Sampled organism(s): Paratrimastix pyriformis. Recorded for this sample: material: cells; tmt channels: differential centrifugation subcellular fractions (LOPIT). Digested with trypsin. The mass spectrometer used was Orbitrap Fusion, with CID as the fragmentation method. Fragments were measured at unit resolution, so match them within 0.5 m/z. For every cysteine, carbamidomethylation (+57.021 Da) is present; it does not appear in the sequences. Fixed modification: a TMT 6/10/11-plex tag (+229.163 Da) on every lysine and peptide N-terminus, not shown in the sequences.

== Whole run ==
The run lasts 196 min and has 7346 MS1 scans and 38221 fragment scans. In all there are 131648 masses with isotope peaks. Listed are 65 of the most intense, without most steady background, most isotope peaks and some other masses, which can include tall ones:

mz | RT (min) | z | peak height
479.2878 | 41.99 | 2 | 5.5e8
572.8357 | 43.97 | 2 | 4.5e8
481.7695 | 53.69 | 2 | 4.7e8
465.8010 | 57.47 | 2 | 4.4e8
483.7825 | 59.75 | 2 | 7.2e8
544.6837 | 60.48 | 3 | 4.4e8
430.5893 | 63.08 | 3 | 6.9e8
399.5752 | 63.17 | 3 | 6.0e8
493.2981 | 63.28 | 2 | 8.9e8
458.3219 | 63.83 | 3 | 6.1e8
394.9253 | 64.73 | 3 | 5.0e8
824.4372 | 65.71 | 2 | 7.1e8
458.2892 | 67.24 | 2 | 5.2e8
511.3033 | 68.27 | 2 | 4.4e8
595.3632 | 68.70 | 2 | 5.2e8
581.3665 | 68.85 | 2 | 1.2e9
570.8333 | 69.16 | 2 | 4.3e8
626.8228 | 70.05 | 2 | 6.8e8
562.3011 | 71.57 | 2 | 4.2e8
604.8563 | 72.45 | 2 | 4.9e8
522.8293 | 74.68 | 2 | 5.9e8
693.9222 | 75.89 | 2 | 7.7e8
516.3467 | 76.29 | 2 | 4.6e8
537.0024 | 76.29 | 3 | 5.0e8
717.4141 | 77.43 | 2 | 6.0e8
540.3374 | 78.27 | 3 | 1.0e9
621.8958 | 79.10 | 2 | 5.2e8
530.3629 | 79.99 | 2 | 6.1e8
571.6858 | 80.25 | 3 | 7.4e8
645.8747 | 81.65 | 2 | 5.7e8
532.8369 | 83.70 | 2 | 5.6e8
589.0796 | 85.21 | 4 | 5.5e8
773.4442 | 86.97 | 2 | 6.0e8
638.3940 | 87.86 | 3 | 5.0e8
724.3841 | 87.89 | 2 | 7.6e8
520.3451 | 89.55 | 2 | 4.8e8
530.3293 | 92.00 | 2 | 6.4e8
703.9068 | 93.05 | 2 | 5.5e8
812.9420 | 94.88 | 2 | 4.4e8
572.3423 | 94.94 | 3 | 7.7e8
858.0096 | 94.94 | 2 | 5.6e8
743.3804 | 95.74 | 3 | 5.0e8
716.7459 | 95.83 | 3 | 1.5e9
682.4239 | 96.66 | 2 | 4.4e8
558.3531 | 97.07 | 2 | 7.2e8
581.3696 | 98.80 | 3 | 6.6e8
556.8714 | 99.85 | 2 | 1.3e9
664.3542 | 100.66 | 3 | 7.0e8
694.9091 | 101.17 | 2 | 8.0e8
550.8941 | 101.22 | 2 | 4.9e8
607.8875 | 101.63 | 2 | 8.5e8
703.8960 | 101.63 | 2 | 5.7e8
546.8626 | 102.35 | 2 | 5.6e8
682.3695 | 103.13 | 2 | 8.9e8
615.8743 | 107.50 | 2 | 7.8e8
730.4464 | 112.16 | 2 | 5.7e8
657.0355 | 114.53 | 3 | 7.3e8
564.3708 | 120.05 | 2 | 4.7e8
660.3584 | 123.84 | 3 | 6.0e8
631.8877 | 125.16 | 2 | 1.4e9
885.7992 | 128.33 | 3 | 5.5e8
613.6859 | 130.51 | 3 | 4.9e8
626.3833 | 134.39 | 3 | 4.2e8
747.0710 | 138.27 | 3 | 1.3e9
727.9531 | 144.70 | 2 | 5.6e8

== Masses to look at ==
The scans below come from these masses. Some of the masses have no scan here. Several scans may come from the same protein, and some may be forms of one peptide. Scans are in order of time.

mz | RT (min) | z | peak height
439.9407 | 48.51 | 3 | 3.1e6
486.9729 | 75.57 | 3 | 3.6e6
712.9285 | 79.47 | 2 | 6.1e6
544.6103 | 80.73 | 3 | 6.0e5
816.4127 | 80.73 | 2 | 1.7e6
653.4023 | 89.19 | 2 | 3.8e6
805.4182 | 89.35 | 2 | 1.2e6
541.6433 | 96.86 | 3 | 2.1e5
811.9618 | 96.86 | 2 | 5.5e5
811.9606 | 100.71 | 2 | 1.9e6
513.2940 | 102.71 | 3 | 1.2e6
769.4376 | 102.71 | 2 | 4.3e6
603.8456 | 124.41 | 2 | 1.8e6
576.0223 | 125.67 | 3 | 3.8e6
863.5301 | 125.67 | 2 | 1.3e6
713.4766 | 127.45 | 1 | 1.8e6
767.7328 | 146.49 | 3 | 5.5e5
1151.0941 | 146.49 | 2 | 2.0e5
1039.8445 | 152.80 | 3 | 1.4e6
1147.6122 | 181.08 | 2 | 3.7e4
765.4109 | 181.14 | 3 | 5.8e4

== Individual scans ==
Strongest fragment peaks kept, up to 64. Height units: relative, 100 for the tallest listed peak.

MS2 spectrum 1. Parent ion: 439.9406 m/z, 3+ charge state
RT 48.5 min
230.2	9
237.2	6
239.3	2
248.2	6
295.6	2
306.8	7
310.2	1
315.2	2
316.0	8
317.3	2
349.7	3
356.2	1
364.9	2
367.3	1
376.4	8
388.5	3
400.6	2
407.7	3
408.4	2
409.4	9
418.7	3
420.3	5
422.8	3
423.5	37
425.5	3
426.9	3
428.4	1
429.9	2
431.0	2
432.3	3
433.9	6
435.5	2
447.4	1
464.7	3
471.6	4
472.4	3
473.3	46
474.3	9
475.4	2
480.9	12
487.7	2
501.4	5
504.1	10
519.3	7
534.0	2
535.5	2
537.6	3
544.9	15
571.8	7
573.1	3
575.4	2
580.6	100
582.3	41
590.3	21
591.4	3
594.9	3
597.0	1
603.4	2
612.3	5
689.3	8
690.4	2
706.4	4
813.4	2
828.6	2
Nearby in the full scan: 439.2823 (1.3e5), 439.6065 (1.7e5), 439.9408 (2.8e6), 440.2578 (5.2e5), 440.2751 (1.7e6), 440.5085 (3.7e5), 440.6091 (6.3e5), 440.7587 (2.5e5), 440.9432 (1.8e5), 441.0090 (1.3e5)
Suggested sequence: SAMAVRPK
P(correct): 0.99
Annotation:
376.4	y1
473.3	y2
317.3	b1
519.3	b3
590.3	b4
689.3	b5
423.5	b6 2+
474.3	y2 isotope
591.4	b4 isotope
690.4	b5 isotope

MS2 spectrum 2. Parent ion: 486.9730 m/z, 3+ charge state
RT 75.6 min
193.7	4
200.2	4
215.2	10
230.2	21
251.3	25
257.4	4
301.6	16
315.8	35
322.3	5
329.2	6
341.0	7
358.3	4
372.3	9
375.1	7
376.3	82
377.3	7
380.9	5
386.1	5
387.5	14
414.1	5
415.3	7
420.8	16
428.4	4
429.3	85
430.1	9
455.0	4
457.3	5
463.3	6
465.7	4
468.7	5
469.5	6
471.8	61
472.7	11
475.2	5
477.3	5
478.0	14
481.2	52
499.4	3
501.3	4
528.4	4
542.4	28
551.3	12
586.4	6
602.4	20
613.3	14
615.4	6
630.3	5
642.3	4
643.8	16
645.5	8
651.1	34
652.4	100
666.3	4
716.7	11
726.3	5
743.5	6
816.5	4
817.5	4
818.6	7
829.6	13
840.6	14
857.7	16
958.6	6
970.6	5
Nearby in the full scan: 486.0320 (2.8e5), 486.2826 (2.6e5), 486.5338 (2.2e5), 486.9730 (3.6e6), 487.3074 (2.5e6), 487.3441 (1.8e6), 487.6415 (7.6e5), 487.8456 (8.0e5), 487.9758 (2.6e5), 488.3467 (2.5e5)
Suggested sequence: RDELNIIK
P(correct): 0.99
Annotation:
376.3	y1
716.7	y4
829.6	y5
415.3	y5 2+
958.6	y6
501.3	b2
251.3	b2 2+
630.3	b3
315.8	b3 2+
743.5	b4
372.3	b4 2+
857.7	b5
429.3	b5 2+
970.6	b6
542.4	b7 2+
613.3	b3-NH3
602.4	y3 or a3
481.2	p-H2O 3+
377.3	y1 isotope

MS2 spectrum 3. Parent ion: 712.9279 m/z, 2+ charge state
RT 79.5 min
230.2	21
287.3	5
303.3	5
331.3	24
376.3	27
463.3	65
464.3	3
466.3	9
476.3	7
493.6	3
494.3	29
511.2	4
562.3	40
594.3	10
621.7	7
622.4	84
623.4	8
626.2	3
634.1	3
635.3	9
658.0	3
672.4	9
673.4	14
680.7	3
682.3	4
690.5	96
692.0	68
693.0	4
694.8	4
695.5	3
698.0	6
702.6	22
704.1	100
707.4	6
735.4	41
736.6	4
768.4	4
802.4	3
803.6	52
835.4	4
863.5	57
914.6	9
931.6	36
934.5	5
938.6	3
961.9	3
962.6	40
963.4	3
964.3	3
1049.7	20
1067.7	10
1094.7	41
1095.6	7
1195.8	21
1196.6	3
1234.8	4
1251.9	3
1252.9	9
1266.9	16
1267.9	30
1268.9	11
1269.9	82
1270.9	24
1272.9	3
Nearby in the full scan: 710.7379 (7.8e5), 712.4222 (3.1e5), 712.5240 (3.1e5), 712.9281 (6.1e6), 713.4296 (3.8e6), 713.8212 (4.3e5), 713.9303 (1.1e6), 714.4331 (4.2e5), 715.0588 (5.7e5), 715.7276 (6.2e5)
Suggested sequence: TYQIQVSK
P(correct): 0.99
Annotation:
376.3	y1
463.3	y2
562.3	y3
690.5	y4
803.6	y5
931.6	y6
1094.7	y7
331.3	b1
494.3	b2
622.4	b3
735.4	b4
863.5	b5
962.6	b6
1049.7	b7
672.4	y4-H2O
673.4	y4-NH3
914.6	y6-NH3
476.3	b2-H2O
303.3	a1
466.3	a2
594.3	a3
707.4	a4
934.5	a6
704.1	p-H2O 2+
464.3	y2 isotope
623.4	b3 isotope
736.6	b4 isotope
963.4	b6 isotope
1095.6	y7 isotope

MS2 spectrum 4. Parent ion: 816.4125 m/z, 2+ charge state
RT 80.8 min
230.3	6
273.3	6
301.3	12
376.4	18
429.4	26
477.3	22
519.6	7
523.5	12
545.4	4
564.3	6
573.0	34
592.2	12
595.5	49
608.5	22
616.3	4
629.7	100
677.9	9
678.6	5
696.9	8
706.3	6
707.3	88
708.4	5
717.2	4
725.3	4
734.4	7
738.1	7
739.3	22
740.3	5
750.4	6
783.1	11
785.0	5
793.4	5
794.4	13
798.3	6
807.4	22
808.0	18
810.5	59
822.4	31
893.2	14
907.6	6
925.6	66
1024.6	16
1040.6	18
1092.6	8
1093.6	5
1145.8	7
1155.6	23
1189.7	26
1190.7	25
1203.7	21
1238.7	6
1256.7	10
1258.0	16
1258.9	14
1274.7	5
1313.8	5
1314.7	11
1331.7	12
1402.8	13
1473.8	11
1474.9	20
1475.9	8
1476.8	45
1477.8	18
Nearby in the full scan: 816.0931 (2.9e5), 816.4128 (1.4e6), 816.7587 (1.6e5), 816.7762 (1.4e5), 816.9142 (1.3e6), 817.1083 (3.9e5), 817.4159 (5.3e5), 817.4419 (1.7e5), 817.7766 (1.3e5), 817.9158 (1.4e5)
Suggested sequence: AQYDDAMMTK
P(correct): 0.99
Annotation:
376.4	y1
477.3	y2
608.5	y3
739.3	y4
810.5	y5
925.6	y6
1040.6	y7
1203.7	y8
1331.7	y9
301.3	b1
429.4	b2
592.2	b3
707.3	b4
822.4	b5
1024.6	b7
1155.6	b8
1256.7	b9
793.4	y5-NH3
907.6	y6-H2O
1313.8	y9-H2O
1314.7	y9-NH3
1238.7	b9-H2O
273.3	a1
564.3	a3
807.4	p-H2O 2+
708.4	b4 isotope
740.3	y4 isotope

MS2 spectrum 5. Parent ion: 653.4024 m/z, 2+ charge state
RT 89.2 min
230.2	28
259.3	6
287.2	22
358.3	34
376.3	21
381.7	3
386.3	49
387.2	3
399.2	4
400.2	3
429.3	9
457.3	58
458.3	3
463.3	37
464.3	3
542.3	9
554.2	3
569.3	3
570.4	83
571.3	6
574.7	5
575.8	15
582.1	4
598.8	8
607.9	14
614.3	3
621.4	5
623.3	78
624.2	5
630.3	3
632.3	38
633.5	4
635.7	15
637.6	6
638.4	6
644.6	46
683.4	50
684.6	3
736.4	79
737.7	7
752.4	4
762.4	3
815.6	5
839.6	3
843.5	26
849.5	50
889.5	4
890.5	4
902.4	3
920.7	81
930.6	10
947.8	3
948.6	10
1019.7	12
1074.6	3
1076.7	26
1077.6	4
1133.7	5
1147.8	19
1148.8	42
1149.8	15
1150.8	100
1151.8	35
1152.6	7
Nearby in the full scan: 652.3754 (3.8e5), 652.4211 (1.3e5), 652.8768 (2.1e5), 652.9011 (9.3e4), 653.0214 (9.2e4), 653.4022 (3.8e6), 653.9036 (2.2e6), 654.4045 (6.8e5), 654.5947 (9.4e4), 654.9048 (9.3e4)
Suggested sequence: GVALLCSK
P(correct): 0.99
Annotation:
376.3	y1
463.3	y2
623.3	y3
736.4	y4
849.5	y5
920.7	y6
1019.7	y7
287.2	b1
386.3	b2
457.3	b3
570.4	b4
683.4	b5
843.5	b6
930.6	b7
259.3	a1
358.3	a2
429.3	a3
542.3	a4
815.6	a6
644.6	p-H2O 2+
387.2	b2 isotope
458.3	b3 isotope
464.3	y2 isotope
571.3	b4 isotope
624.2	y3 isotope
684.6	b5 isotope

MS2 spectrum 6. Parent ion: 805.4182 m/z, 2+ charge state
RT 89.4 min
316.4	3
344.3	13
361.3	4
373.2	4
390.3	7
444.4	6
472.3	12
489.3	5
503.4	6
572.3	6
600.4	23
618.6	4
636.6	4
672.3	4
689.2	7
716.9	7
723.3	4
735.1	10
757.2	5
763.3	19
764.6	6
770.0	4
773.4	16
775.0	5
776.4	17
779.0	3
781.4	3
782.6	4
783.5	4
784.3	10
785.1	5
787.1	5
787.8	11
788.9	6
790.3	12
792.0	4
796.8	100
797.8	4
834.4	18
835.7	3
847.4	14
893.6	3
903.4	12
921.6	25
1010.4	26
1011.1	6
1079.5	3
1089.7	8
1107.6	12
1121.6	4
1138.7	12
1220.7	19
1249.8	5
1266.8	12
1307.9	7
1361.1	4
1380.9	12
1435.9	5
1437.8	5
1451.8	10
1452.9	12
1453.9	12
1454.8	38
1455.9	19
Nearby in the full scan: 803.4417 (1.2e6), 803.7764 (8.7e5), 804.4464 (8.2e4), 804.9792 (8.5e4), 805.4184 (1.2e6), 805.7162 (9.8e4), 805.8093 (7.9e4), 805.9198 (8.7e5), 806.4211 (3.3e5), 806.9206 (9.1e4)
Suggested sequence: NQQYASWLSAGR
P(correct): 0.99
Annotation:
390.3	y4
503.4	y5
776.4	y7
847.4	y8
1010.4	y9
1138.7	y10
1266.8	y11
344.3	b1
472.3	b2
600.4	b3
763.3	b4
834.4	b5
921.6	b6
1107.6	b7
1220.7	b8
1307.9	b9
1435.9	b11
373.2	y4-NH3
1121.6	y10-NH3
1249.8	y11-NH3
903.4	b6-H2O
1089.7	b7-H2O
316.4	a1
444.4	a2
572.3	a3
893.6	a6
796.8	p-H2O 2+

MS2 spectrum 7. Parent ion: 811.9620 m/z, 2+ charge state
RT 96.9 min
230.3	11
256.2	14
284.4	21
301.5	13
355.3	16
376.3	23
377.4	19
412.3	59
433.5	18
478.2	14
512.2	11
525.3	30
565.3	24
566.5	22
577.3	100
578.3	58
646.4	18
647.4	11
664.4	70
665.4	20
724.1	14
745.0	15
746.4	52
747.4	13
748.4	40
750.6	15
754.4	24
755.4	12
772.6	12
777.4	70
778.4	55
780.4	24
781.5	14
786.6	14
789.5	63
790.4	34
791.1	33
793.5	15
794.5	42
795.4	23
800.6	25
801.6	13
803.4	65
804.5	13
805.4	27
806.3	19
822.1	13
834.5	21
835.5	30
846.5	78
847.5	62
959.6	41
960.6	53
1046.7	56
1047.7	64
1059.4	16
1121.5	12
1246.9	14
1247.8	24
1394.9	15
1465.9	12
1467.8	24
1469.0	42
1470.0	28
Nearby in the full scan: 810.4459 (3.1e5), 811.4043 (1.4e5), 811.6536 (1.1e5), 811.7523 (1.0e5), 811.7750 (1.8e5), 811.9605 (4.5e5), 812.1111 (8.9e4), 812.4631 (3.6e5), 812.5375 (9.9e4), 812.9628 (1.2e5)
Suggested sequence: FTSVIGPN[+0.9840]GSGK
P(correct): 0.98
Annotation:
376.3	y1
577.3	y4
789.5	y6
846.5	y7
959.6	y8
478.2	b2
565.3	b3
664.4	b4
777.4	b5
834.5	b6
1046.7	b8
1247.8	b11
646.4	b4-H2O
803.4	p-H2O 2+
665.4	b4 isotope
790.4	y6 isotope

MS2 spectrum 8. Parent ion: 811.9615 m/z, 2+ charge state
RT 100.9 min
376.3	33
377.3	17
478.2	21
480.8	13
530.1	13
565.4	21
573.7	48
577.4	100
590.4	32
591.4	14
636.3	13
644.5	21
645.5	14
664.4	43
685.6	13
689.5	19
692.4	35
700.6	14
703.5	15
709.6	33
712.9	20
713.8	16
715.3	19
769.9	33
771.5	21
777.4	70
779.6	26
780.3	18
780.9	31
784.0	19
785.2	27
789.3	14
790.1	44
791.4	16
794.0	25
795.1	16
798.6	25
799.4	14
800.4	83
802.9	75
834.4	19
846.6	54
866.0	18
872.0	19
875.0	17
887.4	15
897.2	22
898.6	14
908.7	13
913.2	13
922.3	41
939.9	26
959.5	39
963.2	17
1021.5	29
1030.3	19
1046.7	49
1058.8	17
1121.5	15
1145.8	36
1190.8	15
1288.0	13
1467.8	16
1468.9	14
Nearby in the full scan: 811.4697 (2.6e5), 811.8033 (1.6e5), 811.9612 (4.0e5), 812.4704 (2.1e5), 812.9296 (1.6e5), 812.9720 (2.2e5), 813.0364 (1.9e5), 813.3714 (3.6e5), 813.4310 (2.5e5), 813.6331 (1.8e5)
Same precursor as scan 7, but 4 min later. Recurring here: scan 7's b5, b6, b8, y1, y4, y6, y7 and y8.
Suggested sequence: FTSVIGPN[+0.9840]GSGK
P(correct): 0.99
Annotation:
376.3	y1
577.4	y4
692.4	y5
789.3	y6
846.6	y7
959.5	y8
1058.8	y9
530.1	y9 2+
1145.8	y10
573.7	y10 2+
478.2	b2
565.4	b3
664.4	b4
777.4	b5
834.4	b6
1046.7	b8
1190.8	b10
771.5	y6-H2O
636.3	a4
802.9	p-H2O 2+

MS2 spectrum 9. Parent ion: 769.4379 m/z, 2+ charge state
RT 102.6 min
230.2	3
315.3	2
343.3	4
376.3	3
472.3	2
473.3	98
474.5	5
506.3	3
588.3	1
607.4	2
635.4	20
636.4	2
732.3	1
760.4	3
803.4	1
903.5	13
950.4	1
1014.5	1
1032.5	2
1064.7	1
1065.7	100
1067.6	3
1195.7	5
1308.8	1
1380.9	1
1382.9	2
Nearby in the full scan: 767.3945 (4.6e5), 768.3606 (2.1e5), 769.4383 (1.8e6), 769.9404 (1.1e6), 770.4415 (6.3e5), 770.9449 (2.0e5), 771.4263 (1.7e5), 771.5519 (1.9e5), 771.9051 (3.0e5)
Suggested sequence: IYEPAFDPK
P(correct): 0.99
Annotation:
376.3	y1
473.3	y2
588.3	y3
903.5	y6
1195.7	y8
343.3	b1
506.3	b2
635.4	b3
732.3	b4
803.4	b5
950.4	b6
1065.7	b7
1014.5	y7-H2O
315.3	a1
607.4	a3
760.4	p-H2O 2+
474.5	y2 isotope
636.4	b3 isotope

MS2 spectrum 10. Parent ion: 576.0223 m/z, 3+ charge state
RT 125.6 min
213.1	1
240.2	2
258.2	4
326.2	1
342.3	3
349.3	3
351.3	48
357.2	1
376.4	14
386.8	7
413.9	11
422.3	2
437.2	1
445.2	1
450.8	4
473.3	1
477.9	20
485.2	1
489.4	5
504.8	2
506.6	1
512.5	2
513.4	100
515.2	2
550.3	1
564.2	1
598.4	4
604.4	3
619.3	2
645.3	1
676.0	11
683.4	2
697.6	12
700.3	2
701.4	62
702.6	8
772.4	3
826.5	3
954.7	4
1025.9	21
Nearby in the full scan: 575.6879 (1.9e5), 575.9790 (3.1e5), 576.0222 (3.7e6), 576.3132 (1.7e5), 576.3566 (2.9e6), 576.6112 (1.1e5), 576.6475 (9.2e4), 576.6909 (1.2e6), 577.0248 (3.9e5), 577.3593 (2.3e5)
Suggested sequence: LAALVEQAPDLK
P(correct): 0.99
Annotation:
376.4	y1
489.4	y2
604.4	y3
701.4	y4
351.3	y4 2+
772.4	y5
386.8	y5 2+
450.8	y6 2+
515.2	y7 2+
598.4	b4
697.6	b5
826.5	b6
413.9	b6 2+
954.7	b7
477.9	b7 2+
1025.9	b8
513.4	b8 2+
619.3	b10 2+
676.0	b11 2+

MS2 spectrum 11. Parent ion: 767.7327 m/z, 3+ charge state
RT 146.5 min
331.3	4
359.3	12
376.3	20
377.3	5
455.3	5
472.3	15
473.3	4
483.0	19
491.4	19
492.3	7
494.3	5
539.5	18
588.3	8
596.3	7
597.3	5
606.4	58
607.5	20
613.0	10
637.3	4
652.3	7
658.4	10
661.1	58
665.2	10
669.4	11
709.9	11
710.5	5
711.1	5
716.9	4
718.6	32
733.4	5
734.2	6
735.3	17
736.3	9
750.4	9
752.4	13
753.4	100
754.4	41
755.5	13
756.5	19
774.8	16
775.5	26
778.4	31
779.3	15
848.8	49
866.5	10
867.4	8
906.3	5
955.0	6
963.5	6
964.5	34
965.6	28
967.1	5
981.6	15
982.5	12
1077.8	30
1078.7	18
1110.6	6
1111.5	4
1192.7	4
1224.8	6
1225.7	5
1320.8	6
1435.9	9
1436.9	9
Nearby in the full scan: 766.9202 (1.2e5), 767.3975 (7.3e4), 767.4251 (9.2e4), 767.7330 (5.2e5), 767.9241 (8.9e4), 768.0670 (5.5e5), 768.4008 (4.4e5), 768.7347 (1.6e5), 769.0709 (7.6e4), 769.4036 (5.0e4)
Suggested sequence: TYGNLWLNEDIFDDK
P(correct): 0.99
Annotation:
376.3	y1
491.4	y2
606.4	y3
753.4	y4
866.5	y5
981.6	y6
1110.6	y7
613.0	y8 2+
669.4	y9 2+
331.3	b1
494.3	b2
665.2	b4
778.4	b5
964.5	b6
483.0	b6 2+
1077.8	b7
539.5	b7 2+
596.3	b8 2+
1320.8	b9
661.1	b9 2+
718.6	b10 2+
774.8	b11 2+
848.8	b12 2+
906.3	b13 2+
359.3	y1-NH3
588.3	y3-H2O
492.3	y2 isotope
607.5	y3 isotope
754.4	y4 isotope
779.3	b5 isotope
982.5	y6 isotope
1078.7	b7 isotope
1111.5	y7 isotope

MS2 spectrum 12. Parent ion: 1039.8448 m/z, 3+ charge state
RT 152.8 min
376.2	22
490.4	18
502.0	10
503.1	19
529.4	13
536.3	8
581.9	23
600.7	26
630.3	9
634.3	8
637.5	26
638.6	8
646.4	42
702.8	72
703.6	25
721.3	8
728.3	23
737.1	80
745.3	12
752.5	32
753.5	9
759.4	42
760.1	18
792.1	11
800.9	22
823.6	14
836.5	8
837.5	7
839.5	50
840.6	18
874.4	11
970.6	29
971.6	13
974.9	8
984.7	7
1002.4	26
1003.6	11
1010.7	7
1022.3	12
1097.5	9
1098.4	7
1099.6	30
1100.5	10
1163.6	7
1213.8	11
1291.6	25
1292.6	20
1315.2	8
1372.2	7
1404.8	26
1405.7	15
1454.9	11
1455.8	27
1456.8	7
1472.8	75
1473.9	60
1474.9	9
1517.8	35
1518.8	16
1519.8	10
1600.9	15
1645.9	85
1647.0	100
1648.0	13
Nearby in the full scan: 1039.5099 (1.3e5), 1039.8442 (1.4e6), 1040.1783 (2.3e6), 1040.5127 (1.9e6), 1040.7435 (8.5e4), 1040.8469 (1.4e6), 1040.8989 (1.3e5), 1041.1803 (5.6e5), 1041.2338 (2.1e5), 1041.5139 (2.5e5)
Suggested sequence: EGITDEQCELLQPYLEMSDFNK
P(correct): 0.99
Annotation:
376.2	y1
490.4	y2
637.5	y3
752.5	y4
839.5	y5
970.6	y6
1099.6	y7
1472.8	y10
737.1	y10 2+
1600.9	y11
800.9	y11 2+
529.4	b3
630.3	b4
745.3	b5
874.4	b6
1002.4	b7
502.0	b7 2+
1291.6	b9
646.4	b9 2+
1404.8	b10
702.8	b10 2+
1517.8	b11
759.4	b11 2+
1645.9	b12
823.6	b12 2+
1455.8	y10-NH3
792.1	y11-H2O 2+
984.7	b7-H2O
638.6	y3 isotope
753.5	y4 isotope
840.6	y5 isotope
971.6	y6 isotope
1003.6	b7 isotope
1100.5	y7 isotope
1292.6	b9 isotope
1405.7	b10 isotope
1456.8	y10-NH3 isotope
1473.9	y10 isotope
1518.8	b11 isotope
1647.0	b12 isotope

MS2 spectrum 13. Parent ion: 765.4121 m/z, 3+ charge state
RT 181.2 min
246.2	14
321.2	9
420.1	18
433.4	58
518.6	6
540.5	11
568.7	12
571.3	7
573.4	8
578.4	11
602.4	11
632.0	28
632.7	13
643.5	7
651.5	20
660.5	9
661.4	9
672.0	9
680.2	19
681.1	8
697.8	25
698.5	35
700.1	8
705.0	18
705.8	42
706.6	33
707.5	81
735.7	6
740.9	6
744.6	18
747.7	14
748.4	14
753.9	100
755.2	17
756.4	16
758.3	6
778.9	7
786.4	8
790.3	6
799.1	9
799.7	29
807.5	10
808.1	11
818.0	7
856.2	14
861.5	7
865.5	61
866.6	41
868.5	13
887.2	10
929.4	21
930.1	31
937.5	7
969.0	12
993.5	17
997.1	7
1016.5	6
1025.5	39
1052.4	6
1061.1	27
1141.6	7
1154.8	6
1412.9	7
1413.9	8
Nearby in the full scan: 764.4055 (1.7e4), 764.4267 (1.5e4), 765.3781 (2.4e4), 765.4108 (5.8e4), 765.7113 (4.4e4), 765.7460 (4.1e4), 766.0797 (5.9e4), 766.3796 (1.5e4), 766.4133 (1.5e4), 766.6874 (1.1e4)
Suggested sequence: VSWPSPTLGFWFSDVLAR
P(correct): 0.99
Annotation:
246.2	y2
573.4	y5
660.5	y6
807.5	y7
993.5	y8
755.2	y13 2+
602.4	b3
786.4	b5
1154.8	b9
651.5	b10 2+
744.6	b11 2+
818.0	b12 2+
861.5	b13 2+
969.0	b15 2+
1025.5	b16 2+
865.5	b6-H2O
866.6	b6-H2O isotope

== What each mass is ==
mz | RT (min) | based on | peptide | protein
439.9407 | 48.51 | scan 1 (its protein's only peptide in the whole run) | SAMAVRPK | FAR-17a/AIG1-like protein (A0ABQ8UB86) (rests on one peptide)
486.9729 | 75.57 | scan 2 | RDELNIIK | Dynein heavy chain 8 (A0ABQ8ULL9)
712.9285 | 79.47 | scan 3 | TYQIQVSK | Dynein heavy chain 8 (A0ABQ8ULL9)
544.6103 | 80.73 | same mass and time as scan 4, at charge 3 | AQYDDAMMTK | Dynein heavy chain 8 (A0ABQ8ULL9)
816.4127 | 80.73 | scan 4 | AQYDDAMMTK | Dynein heavy chain 8 (A0ABQ8ULL9)
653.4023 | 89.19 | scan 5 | GVALLCSK | Dynein heavy chain 8 (A0ABQ8ULL9)
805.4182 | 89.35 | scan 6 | NQQYASWLSAGR | Dynein heavy chain 8 (A0ABQ8ULL9)
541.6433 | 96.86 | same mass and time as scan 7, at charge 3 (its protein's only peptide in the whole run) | FTSVIGPN[+0.9840]GSGK | Structural maintenance of chromosomes protein 1 (A0ABQ8UC62) (rests on one peptide)
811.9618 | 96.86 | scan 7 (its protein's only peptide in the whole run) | FTSVIGPN[+0.9840]GSGK | Structural maintenance of chromosomes protein 1 (A0ABQ8UC62) (rests on one peptide)
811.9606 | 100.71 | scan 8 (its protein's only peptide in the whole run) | FTSVIGPN[+0.9840]GSGK | Structural maintenance of chromosomes protein 1 (A0ABQ8UC62) (rests on one peptide)
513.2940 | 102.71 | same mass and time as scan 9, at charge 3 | IYEPAFDPK | Dynein heavy chain 8 (A0ABQ8ULL9)
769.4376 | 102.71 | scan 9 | IYEPAFDPK | Dynein heavy chain 8 (A0ABQ8ULL9)
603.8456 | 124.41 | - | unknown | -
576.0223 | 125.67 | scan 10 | LAALVEQAPDLK | Dynein heavy chain 8 (A0ABQ8ULL9)
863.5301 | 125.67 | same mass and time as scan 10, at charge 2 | LAALVEQAPDLK | Dynein heavy chain 8 (A0ABQ8ULL9)
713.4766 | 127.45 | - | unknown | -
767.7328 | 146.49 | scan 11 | TYGNLWLNEDIFDDK | Dynein heavy chain 8 (A0ABQ8ULL9)
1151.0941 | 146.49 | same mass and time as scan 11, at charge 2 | TYGNLWLNEDIFDDK | Dynein heavy chain 8 (A0ABQ8ULL9)
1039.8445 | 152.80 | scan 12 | EGITDEQCELLQPYLEMSDFNK | Dynein heavy chain 8 (A0ABQ8ULL9)
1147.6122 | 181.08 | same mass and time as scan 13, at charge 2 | VSWPSPTLGFWFSDVLAR | Dynein heavy chain 8 (A0ABQ8ULL9)
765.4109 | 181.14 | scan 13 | VSWPSPTLGFWFSDVLAR | Dynein heavy chain 8 (A0ABQ8ULL9)

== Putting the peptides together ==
- Scans 2, 3, 4, 5, 6, 9, 10, 11, 12 and 13: 10 peptides of Dynein heavy chain 8 (PAPYR_5947, A0ABQ8ULL9). These scans cover residues 2460-2468, 2541-2548, 2939-2960, 3030-3039, 3125-3132, 3231-3242, 3890-3904, 4078-4107 and 4247-4254 of its 4255 residues.